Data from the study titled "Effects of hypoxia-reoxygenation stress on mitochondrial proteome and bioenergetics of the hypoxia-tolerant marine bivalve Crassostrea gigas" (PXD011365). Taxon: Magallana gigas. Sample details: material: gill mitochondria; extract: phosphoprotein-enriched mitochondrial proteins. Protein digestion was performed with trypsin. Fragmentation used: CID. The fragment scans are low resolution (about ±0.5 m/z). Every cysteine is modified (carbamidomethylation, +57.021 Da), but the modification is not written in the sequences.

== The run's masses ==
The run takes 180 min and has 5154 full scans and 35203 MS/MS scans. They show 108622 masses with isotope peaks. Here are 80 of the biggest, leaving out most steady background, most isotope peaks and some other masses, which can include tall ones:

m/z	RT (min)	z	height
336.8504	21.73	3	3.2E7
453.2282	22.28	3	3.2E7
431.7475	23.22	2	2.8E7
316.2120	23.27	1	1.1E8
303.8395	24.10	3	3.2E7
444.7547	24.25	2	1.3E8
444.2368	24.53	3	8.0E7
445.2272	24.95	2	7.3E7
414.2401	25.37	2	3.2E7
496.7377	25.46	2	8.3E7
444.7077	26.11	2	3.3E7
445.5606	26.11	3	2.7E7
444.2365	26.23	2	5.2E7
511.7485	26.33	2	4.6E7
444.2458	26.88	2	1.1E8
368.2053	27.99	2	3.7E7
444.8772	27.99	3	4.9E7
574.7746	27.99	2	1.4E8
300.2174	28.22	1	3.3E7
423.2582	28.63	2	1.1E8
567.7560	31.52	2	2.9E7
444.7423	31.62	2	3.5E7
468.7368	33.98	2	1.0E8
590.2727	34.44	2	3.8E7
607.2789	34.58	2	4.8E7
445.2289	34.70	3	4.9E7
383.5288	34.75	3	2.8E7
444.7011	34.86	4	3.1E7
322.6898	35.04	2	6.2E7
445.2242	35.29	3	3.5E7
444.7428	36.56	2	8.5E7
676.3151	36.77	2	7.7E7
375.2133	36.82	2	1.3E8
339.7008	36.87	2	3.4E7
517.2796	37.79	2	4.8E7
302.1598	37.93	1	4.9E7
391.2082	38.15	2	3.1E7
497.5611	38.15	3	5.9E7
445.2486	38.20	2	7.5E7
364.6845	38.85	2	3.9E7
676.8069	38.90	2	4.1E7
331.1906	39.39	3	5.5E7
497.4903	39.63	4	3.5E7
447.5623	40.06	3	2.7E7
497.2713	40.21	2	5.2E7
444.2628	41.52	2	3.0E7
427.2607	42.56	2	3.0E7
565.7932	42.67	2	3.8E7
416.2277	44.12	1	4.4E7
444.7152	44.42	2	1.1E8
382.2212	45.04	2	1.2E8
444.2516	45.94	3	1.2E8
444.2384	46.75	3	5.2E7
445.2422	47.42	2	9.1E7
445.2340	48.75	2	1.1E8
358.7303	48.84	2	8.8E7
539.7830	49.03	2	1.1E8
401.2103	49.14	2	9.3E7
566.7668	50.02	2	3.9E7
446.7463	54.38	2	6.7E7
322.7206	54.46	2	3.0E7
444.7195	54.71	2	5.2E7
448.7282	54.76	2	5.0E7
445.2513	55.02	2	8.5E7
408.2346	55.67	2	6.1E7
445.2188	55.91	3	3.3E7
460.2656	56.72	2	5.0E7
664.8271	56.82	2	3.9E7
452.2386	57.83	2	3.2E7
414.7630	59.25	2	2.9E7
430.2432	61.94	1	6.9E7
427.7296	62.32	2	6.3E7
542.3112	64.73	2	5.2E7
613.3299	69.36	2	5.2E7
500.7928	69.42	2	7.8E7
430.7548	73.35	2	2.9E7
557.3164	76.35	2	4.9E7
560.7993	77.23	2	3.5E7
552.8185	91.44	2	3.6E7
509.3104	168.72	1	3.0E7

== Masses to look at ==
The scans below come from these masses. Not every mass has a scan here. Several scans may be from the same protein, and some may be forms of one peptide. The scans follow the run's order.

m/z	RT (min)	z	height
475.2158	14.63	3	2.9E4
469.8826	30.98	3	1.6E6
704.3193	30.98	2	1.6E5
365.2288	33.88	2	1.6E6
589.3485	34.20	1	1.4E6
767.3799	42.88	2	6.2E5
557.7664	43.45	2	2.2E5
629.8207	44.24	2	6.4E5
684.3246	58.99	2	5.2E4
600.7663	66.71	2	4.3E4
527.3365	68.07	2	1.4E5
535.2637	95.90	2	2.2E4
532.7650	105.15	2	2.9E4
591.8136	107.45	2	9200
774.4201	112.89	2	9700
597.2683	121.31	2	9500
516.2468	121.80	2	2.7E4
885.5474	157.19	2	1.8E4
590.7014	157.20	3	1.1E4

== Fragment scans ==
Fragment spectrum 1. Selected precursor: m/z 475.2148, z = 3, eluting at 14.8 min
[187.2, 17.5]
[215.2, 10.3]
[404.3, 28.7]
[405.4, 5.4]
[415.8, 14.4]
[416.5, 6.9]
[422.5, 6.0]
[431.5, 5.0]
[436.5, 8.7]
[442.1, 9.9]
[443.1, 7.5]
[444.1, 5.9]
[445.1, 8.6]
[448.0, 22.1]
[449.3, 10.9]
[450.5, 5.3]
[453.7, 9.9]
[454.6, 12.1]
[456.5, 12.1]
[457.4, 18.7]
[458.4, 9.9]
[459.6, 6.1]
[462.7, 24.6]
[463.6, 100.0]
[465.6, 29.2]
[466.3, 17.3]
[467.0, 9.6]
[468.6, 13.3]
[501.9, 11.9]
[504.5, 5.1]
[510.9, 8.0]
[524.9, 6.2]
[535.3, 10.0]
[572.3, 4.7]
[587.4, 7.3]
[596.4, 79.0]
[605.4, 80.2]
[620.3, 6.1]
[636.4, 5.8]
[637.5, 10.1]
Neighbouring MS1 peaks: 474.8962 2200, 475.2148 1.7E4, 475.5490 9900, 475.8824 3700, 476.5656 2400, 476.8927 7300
Shortlist: {"TLSHSDM(ox)TMQTR": "strong"}
From: ZP domain-containing protein (A0A8W8M1E1, Magallana gigas)
Explained peaks:
a2	187.2
b2	215.2
y3	404.3
y3 M+1	405.4
b8-H2O(2+)	436.5
b9-H2O(2+)	501.9
b9(2+)	510.9
y4	535.3
y10-H2O(2+)	596.4
y10(2+)	605.4
y5	636.4

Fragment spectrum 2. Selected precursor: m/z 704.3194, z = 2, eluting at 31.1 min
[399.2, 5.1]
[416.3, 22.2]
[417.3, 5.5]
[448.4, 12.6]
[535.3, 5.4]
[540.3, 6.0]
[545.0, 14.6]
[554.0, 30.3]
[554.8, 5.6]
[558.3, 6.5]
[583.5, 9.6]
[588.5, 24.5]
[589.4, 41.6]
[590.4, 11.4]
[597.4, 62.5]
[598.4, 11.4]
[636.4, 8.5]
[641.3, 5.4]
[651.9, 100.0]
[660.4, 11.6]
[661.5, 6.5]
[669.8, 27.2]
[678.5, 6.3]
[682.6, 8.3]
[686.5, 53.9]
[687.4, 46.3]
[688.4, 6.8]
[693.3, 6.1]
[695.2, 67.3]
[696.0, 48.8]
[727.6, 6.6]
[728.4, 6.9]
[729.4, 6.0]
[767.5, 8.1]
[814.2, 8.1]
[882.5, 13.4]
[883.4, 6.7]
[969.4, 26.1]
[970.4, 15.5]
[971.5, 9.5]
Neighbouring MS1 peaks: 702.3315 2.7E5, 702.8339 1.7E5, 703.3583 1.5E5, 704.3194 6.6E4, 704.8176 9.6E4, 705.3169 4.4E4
Compared with scan 1, this peptide measures about 16.00 Da lighter. Shared peaks include that scan's y4 and y5. Moved by the same mass, divided by the ion's charge: that scan's y10(2+) to 597.4.
Shortlist: {"TLSHSDMTMQTR": "very strong"}
From: ZP domain-containing protein (A0A8W8M1E1, Magallana gigas)
Explained peaks:
y4	535.3
y9-H2O(2+)	545.0
y9(2+)	554.0
y10-H2O(2+)	588.5
y10(2+)	597.4
y5	636.4
b6	641.3
precursor-H2O(2+)	695.2
y6	767.5
y7	882.5
y7 M+1	883.4
y8	969.4
y8 M+1	970.4

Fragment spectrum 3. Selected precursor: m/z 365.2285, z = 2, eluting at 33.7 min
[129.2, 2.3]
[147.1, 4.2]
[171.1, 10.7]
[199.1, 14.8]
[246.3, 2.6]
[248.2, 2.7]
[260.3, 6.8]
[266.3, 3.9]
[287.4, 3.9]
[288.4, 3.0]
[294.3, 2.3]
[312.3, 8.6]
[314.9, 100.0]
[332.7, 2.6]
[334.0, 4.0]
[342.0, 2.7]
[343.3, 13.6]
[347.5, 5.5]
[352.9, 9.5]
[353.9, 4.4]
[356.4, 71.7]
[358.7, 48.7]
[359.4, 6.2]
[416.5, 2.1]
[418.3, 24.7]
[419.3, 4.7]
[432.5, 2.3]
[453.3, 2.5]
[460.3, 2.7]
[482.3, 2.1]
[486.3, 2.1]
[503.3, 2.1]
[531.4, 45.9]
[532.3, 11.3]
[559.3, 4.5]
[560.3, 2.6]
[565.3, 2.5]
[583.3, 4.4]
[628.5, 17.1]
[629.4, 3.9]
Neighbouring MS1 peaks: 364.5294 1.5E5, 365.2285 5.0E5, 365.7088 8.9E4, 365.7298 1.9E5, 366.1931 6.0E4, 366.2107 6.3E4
Shortlist: {"TPLGLTK": "strong"}
From: Essential MCU regulator, mitochondrial (A0A8W8KPV1, Magallana gigas)
Explained peaks:
y1-H2O	129.2
y1	147.1
a2	171.1
b2	199.1
y2	248.2
b3-H2O	294.3
b3	312.3
y6(2+)	314.9
y3-H2O	343.3
precursor-H2O(2+)	356.4
y4	418.3
y4 M+1	419.3
b5	482.3
y5	531.4
y5 M+1	532.3
b6-H2O	565.3
b6	583.3
y6	628.5
y6 M+1	629.4

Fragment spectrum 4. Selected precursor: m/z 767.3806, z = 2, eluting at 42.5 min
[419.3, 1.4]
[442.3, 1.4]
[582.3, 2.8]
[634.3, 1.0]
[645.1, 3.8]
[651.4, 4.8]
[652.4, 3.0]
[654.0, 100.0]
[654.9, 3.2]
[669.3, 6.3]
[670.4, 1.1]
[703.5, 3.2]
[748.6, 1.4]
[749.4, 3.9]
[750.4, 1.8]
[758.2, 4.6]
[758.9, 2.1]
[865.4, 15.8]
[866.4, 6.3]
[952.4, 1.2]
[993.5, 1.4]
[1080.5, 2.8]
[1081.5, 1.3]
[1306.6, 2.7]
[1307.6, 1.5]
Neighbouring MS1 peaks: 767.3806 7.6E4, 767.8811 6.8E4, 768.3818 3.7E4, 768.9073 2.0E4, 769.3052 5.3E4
Shortlist: {"AGVPESQPSVYSQGK": "very strong"}
From: Uncharacterized protein yfeX (CGI_10018053, K1RBF6, Magallana gigas)
Explained peaks:
y4	419.3
y5	582.3
b7-H2O	651.4
y12(2+)	654.0
b7	669.3
b7 M+1	670.4
y13(2+)	703.5
b8-NH3	749.4
y8	865.4
y8 M+1	866.4
b10	952.4
y10	1080.5
y10 M+1	1081.5
y12	1306.6
y12 M+1	1307.6

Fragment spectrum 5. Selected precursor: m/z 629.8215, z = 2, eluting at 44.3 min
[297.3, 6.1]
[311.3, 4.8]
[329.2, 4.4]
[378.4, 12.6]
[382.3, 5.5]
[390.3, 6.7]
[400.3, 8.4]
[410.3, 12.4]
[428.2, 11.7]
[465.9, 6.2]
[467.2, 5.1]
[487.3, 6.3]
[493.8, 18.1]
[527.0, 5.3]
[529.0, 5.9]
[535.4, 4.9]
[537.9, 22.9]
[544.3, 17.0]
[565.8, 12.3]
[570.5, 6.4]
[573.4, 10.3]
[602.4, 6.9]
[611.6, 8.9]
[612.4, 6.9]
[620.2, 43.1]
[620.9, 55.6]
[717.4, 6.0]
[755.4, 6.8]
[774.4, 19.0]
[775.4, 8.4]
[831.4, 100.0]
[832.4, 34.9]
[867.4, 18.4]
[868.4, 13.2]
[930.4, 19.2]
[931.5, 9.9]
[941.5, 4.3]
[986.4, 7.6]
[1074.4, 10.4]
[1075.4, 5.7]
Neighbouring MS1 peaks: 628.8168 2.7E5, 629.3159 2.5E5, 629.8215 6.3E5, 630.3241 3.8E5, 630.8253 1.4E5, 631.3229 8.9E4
Shortlist: {"IAGSVGGDDALQR": "very strong"}
From: Neutral and basic amino acid transport protein rBAT (CGI_10008705, K1PSG6, Magallana gigas)
Explained peaks:
b4-H2O	311.3
b4	329.2
a5	400.3
b5-H2O	410.3
b5	428.2
y9(2+)	465.9
b6-H2O	467.2
y4	487.3
y11(2+)	537.9
y12(2+)	573.4
y5	602.4
precursor-H2O(2+)	620.9
y6	717.4
y7	774.4
y7 M+1	775.4
y8	831.4
y8 M+1	832.4
y9	930.4
y9 M+1	931.5
y11	1074.4
y11 M+1	1075.4

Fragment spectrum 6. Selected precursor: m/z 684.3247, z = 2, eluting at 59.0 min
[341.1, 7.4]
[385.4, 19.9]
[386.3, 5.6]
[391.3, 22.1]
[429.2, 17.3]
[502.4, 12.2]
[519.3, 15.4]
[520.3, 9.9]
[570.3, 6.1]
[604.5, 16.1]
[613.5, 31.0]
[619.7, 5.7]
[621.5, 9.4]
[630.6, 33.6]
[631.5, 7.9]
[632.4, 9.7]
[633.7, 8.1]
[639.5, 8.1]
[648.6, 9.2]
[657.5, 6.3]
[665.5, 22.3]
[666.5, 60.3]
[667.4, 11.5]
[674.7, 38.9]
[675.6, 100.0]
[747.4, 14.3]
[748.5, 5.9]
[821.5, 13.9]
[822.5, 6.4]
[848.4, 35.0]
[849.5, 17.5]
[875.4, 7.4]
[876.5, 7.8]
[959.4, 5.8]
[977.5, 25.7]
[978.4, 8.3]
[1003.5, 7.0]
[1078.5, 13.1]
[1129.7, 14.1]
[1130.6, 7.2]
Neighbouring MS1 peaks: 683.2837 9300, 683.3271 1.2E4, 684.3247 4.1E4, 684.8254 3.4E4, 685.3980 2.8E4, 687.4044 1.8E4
Shortlist: {"AAFTETDLQSER": "very strong"}
From: Protein FAM73B (A0A8W8KT91, Magallana gigas)
Explained peaks:
y3 or b4	391.3
b5-H2O or y4-NH3	502.4
y4	519.3
b5	520.3
y10-H2O(2+)	604.5
y10(2+)	613.5
b6	621.5
y5	632.4
precursor-H2O(2+)	675.6
y6	747.4
y6 M+1	748.5
a8	821.5
y7	848.4
b8	849.5
y8 or b9	977.5
y9	1078.5

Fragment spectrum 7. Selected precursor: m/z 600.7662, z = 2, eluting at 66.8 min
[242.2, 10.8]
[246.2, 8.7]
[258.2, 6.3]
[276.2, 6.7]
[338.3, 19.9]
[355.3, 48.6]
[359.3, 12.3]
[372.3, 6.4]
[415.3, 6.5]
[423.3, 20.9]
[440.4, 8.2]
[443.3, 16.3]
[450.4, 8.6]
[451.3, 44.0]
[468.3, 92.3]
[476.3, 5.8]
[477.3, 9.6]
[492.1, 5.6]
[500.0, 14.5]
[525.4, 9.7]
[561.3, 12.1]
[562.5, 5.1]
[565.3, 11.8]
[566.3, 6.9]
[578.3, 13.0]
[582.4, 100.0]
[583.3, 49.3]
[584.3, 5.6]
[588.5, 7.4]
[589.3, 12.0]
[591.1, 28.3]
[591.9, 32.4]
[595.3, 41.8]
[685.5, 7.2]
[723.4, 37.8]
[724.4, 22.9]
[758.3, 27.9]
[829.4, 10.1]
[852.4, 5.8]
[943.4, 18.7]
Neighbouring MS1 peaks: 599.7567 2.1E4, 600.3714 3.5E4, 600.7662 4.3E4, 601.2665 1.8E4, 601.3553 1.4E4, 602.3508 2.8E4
Shortlist: {"AWNAYPYCR": "strong"}
From: Phosphatidylinositol transfer protein N-terminal domain-containing protein (A0A8W8KIJ1, Magallana gigas)
Explained peaks:
b2	258.2
b3	372.3
b4	443.3
y8(2+)	565.3
a5 or y4-NH3	578.3
b5-NH3	589.3
precursor-H2O(2+)	591.9
y4	595.3
y5	758.3
y6	829.4
y7	943.4

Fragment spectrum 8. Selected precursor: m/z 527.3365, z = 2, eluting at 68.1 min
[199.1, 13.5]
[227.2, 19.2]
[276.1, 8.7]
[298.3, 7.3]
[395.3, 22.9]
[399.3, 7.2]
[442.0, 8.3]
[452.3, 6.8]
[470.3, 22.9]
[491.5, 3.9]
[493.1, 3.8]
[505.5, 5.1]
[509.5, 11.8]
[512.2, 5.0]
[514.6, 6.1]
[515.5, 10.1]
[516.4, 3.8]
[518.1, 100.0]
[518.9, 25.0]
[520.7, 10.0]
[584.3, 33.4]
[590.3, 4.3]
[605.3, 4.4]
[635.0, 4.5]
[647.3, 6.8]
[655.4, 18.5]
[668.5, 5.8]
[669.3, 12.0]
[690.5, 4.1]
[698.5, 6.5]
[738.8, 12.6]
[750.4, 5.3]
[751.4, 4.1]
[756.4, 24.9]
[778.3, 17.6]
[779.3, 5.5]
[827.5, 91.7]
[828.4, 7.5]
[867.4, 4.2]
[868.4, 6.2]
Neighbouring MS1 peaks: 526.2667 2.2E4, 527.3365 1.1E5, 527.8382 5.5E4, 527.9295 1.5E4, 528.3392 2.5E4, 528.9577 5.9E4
Shortlist: {"ILATAPINIK": "strong"}
From: EH domain-binding protein 1 (A0A8W8ID40, Magallana gigas)
Explained peaks:
a2	199.1
b2	227.2
b3	298.3
b4	399.3
b5-H2O	452.3
b5	470.3
precursor-H2O(2+)	518.1
y5	584.3
y6	655.4
y7	756.4
y8	827.5
y8 M+1	828.4

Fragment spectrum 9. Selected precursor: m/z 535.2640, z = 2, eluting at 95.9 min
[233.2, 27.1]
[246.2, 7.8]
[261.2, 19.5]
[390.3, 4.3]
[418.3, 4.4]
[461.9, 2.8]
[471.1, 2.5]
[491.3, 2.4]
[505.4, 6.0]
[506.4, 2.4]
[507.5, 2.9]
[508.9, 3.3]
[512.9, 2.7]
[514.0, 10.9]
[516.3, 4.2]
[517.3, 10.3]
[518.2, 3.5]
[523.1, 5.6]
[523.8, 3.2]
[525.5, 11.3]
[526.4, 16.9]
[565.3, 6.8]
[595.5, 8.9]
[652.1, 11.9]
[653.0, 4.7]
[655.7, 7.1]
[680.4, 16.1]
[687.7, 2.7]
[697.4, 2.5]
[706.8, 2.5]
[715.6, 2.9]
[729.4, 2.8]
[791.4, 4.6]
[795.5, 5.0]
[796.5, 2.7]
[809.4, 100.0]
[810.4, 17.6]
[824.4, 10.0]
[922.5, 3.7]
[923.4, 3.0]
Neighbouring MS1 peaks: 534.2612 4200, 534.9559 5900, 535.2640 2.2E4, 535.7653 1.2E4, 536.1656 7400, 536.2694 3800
Shortlist: {"FLEDFGDVK": "very strong"}
From: Cytochrome c oxidase assembly protein COX16 homolog, mitochondrial (A0A8W8I8R1, Magallana gigas)
Explained peaks:
a2	233.2
y2	246.2
b2	261.2
b3	390.3
y4	418.3
y8(2+)	461.9
b4	505.4
b4 M+1	506.4
precursor-H2O(2+)	526.4
y5	565.3
y6	680.4
y7-H2O	791.4
y7	809.4
y7 M+1	810.4
b7	824.4
y8	922.5
b8	923.4

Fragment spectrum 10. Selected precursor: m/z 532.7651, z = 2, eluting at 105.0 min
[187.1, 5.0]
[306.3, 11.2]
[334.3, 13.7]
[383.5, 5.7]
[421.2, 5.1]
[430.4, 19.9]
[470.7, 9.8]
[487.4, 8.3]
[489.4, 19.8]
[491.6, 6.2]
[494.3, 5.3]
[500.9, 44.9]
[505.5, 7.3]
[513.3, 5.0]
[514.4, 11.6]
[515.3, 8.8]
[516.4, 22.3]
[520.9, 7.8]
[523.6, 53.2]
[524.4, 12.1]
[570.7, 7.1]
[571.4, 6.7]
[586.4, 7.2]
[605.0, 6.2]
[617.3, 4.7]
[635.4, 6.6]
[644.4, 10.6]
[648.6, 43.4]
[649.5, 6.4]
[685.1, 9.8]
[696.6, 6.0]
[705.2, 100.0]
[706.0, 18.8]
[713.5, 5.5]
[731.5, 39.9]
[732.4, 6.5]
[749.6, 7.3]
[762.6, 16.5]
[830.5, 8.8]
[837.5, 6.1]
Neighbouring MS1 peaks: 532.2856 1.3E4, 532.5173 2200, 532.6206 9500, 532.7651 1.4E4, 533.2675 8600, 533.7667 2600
Shortlist: {"M(ox)WSLTPWK": "very strong"}
From: ZP domain-containing protein (A0A8W8M1E1, Magallana gigas)
Explained peaks:
a2	306.3
b2	334.3
b3	421.2
y3	430.4
y4-H2O	513.3
y4-NH3	514.4
b4-H2O	516.4
precursor-H2O(2+)	523.6
b5-H2O	617.3
b5	635.4
y5	644.4
y6-H2O	713.5
y6	731.5

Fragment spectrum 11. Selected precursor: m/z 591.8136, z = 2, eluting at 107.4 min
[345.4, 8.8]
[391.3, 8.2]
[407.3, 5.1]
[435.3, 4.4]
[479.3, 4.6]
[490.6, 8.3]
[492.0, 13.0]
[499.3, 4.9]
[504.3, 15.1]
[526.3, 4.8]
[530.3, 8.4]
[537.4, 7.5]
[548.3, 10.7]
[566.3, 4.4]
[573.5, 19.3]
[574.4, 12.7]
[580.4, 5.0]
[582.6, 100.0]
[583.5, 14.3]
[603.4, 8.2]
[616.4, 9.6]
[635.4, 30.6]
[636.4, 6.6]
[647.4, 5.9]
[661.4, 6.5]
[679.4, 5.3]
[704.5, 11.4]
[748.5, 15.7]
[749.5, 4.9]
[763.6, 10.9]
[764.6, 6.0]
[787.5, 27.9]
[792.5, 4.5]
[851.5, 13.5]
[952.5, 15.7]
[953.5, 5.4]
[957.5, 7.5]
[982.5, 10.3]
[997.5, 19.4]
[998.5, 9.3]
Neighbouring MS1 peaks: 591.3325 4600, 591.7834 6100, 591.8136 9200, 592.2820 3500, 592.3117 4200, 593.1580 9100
Shortlist: {"SLMFTVITDR": "very strong"}
From: ZP domain-containing protein (A0A8W8M1E1, Magallana gigas)
Explained peaks:
y3	391.3
b4	479.3
y8(2+)	492.0
y4	504.3
y9(2+)	548.3
b5	580.4
precursor-H2O(2+)	582.6
y5	603.4
b6-H2O	661.4
b6	679.4
y6	704.5
b7	792.5
y7	851.5
y8	982.5

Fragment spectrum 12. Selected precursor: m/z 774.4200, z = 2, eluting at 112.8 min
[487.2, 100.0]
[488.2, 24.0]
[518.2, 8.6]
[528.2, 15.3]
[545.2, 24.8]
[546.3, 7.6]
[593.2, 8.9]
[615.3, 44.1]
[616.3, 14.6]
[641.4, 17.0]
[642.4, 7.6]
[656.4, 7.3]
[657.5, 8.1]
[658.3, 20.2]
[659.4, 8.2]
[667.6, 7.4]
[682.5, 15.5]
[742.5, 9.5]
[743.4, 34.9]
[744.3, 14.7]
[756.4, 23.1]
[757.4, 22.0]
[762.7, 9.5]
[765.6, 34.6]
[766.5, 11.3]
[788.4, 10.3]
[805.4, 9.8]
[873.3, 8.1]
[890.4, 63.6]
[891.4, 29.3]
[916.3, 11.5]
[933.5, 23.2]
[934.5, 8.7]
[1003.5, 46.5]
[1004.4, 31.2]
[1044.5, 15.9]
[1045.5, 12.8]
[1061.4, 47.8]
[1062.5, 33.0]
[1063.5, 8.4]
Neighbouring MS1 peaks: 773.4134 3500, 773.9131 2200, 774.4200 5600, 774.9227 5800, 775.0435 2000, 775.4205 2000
Shortlist: {"LAFNVIFQQPSQR": "very strong"}
From: Protein FAM73B (A0A8W8KT91, Magallana gigas)
Explained peaks:
y4	487.2
y4 M+1	488.2
b5-NH3	528.2
b5	545.2
b5 M+1	546.3
y5	615.3
y5 M+1	616.3
b6-NH3	641.4
b6-NH3 M+1	642.4
b6	658.3
b6 M+1	659.4
y11(2+)	682.5
y6	743.4
y6 M+1	744.3
precursor-H2O(2+)	765.6
b7-NH3	788.4
b7	805.4
y7	890.4
y7 M+1	891.4
b8	933.5
b8 M+1	934.5
y8	1003.5
y8 M+1	1004.4
b9-NH3	1044.5
b9-NH3 M+1	1045.5
b9	1061.4
b9 M+1	1062.5

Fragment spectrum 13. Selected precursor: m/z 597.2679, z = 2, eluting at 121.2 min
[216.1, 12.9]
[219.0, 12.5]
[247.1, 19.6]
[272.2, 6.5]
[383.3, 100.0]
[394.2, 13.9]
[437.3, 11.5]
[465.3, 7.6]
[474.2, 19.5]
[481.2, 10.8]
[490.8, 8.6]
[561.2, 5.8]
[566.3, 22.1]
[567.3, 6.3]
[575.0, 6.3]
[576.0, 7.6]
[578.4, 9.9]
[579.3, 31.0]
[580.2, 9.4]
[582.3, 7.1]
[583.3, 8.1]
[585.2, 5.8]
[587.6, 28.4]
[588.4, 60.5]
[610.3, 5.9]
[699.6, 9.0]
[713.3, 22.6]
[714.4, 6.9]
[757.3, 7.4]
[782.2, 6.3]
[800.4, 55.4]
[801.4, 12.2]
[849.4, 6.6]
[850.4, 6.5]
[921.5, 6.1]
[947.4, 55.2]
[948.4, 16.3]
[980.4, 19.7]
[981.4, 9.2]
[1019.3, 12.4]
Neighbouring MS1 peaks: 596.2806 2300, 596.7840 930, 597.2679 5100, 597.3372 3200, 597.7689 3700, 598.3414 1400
Shortlist: {"DMFSFEYVR": "very strong"}
From: Protein FAM73B (A0A8W8KT91, Magallana gigas)
Explained peaks:
a2	219.0
b2	247.1
b3	394.2
y3	437.3
y7-H2O(2+)	465.3
y7(2+)	474.2
b4	481.2
y4	566.3
y4 M+1	567.3
precursor-H2O(2+)	588.4
b5-H2O	610.3
y5	713.3
y5 M+1	714.4
b6	757.3
y6	800.4
y6 M+1	801.4
y7	947.4
y7 M+1	948.4
b8	1019.3

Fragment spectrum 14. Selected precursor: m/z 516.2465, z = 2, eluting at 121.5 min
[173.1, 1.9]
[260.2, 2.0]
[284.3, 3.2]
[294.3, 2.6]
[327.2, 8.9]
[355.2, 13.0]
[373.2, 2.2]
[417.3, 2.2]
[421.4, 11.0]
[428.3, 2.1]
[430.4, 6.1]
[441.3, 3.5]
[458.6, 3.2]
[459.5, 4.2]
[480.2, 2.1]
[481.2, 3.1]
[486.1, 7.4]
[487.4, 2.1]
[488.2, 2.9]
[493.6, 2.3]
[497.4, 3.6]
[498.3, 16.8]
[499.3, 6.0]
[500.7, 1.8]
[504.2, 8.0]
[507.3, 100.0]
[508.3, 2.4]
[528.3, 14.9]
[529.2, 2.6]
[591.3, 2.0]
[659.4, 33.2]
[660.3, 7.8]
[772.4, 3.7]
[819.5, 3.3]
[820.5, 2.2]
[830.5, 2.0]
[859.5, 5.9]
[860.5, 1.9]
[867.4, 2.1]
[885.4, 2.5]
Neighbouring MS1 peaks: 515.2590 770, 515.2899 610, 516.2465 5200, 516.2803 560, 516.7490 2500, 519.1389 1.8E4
Shortlist: {"GDSLMSFFK": "very strong"}
From: Neutral and basic amino acid transport protein rBAT (CGI_10008705, K1PSG6, Magallana gigas)
Explained peaks:
b2	173.1
y2	294.3
b4-H2O	355.2
b4	373.2
y7-H2O(2+)	421.4
y7(2+)	430.4
y3	441.3
b5	504.2
precursor-H2O(2+)	507.3
y4	528.3
y4 M+1	529.2
b6	591.3
y5	659.4
y5 M+1	660.3
y6	772.4
y7	859.5
y7 M+1	860.5
b8-H2O	867.4
b8	885.4

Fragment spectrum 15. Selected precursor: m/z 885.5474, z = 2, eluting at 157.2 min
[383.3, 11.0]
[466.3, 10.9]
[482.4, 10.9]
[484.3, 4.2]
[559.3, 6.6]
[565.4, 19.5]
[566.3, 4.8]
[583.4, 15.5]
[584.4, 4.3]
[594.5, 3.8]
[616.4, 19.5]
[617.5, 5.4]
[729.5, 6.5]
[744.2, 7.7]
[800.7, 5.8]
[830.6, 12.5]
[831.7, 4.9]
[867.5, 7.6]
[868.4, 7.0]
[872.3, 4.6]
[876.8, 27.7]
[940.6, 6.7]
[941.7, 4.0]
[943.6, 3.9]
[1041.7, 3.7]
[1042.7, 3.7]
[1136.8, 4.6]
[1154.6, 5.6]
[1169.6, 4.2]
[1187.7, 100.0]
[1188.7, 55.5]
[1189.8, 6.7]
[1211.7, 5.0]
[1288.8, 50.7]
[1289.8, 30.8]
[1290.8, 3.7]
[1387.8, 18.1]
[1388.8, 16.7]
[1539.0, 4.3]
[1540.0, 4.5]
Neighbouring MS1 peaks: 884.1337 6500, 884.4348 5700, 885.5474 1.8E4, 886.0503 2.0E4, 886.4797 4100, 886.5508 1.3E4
Shortlist: {"VAIVVTPFLTLGTILGR": "very strong"}
From: Essential MCU regulator, mitochondrial (A0A8W8KPV1, Magallana gigas)
Explained peaks:
b4	383.3
b5	482.4
y5	559.3
b6-H2O	565.4
b6	583.4
b6 M+1	584.4
y11(2+)	594.5
y6	616.4
y6 M+1	617.5
y7	729.5
y14(2+)	744.2
y15(2+)	800.7
y8	830.6
y8 M+1	831.7
precursor-H2O(2+)	876.8
b9	940.6
b9 M+1	941.7
y9	943.6
b10	1041.7
b11-H2O	1136.8
b11	1154.6
y11	1187.7
y11 M+1	1188.7
b12	1211.7
y12	1288.8
y12 M+1	1289.8
y13	1387.8
y13 M+1	1388.8
b15	1539.0
b15 M+1	1540.0

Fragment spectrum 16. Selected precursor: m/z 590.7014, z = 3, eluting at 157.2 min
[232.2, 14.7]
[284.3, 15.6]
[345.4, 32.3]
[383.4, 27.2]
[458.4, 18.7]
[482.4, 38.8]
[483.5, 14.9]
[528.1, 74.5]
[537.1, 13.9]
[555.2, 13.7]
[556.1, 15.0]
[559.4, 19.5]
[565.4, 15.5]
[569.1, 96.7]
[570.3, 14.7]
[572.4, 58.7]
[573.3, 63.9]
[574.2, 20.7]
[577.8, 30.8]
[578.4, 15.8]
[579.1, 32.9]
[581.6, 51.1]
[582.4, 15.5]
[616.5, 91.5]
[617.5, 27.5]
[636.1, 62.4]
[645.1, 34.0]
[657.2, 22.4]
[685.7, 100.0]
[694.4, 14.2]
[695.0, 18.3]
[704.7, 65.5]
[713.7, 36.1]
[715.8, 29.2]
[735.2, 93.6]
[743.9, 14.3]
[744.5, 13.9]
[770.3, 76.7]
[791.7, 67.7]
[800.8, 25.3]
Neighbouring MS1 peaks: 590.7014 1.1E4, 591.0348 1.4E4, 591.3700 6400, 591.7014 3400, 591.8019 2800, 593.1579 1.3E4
The same neutral mass as scan 15, in a different charge state and at about the same time. Shared peaks include that scan's b4, b5, y5, y6 and y15(2+).
Shortlist: {"VAIVVTPFLTLGTILGR": "very strong"}
From: Essential MCU regulator, mitochondrial (A0A8W8KPV1, Magallana gigas)
Explained peaks:
y2	232.2
b3	284.3
y3	345.4
b4	383.4
y4	458.4
b5	482.4
b5 M+1	483.5
y5	559.4
b6-H2O	565.4
b11-H2O(2+)	569.1
b11(2+)	577.8
y6	616.5
y6 M+1	617.5
y12(2+)	645.1
b13(2+)	657.2
y13(2+)	694.4
b14-H2O(2+)	704.7
b14(2+)	713.7
b15(2+)	770.3
y15(2+)	800.8

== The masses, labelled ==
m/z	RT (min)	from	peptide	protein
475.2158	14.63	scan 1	TLSHSDM(ox)TMQTR	ZP domain-containing protein (A0A8W8M1E1)
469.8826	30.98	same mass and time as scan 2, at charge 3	TLSHSDMTMQTR	ZP domain-containing protein (A0A8W8M1E1)
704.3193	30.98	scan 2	TLSHSDMTMQTR	ZP domain-containing protein (A0A8W8M1E1)
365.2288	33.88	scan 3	TPLGLTK	Essential MCU regulator, mitochondrial (A0A8W8KPV1)
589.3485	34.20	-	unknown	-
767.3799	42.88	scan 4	AGVPESQPSVYSQGK	Uncharacterized protein yfeX (K1RBF6)
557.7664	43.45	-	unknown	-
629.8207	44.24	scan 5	IAGSVGGDDALQR	Neutral and basic amino acid transport protein rBAT (K1PSG6)
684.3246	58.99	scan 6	AAFTETDLQSER	Protein FAM73B (A0A8W8KT91)
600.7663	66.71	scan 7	AWNAYPYCR	Phosphatidylinositol transfer protein N-terminal domain-containing protein (A0A8W8KIJ1)
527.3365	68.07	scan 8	ILATAPINIK	EH domain-binding protein 1 (A0A8W8ID40)
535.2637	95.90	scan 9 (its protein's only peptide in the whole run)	FLEDFGDVK	Cytochrome c oxidase assembly protein COX16 homolog, mitochondrial (A0A8W8I8R1) (rests on one peptide)
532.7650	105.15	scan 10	M(ox)WSLTPWK	ZP domain-containing protein (A0A8W8M1E1)
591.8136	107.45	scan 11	SLMFTVITDR	ZP domain-containing protein (A0A8W8M1E1)
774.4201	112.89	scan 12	LAFNVIFQQPSQR	Protein FAM73B (A0A8W8KT91)
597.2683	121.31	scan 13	DMFSFEYVR	Protein FAM73B (A0A8W8KT91)
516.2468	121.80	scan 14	GDSLMSFFK	Neutral and basic amino acid transport protein rBAT (K1PSG6)
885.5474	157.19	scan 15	VAIVVTPFLTLGTILGR	Essential MCU regulator, mitochondrial (A0A8W8KPV1)
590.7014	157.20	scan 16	VAIVVTPFLTLGTILGR	Essential MCU regulator, mitochondrial (A0A8W8KPV1)

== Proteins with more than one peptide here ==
- Scans 1, 2, 10 and 11: 3 peptides of ZP domain-containing protein (A0A8W8M1E1, Magallana gigas). These scans cover residues 59-66, 125-136 and 142-151 of its 247 residues.
- Scans 3, 15 and 16: 2 peptides of Essential MCU regulator, mitochondrial (A0A8W8KPV1, Magallana gigas). These scans cover residues 50-73 of its 92 residues.
- Scans 5 and 14: 2 peptides of Neutral and basic amino acid transport protein rBAT (CGI_10008705, K1PSG6, Magallana gigas). These scans cover residues 158-170 and 506-514 of its 630 residues.
- Scans 6, 12 and 13: 3 peptides of Protein FAM73B (A0A8W8KT91, Magallana gigas). These scans cover residues 204-215, 294-306 and 470-478 of its 511 residues.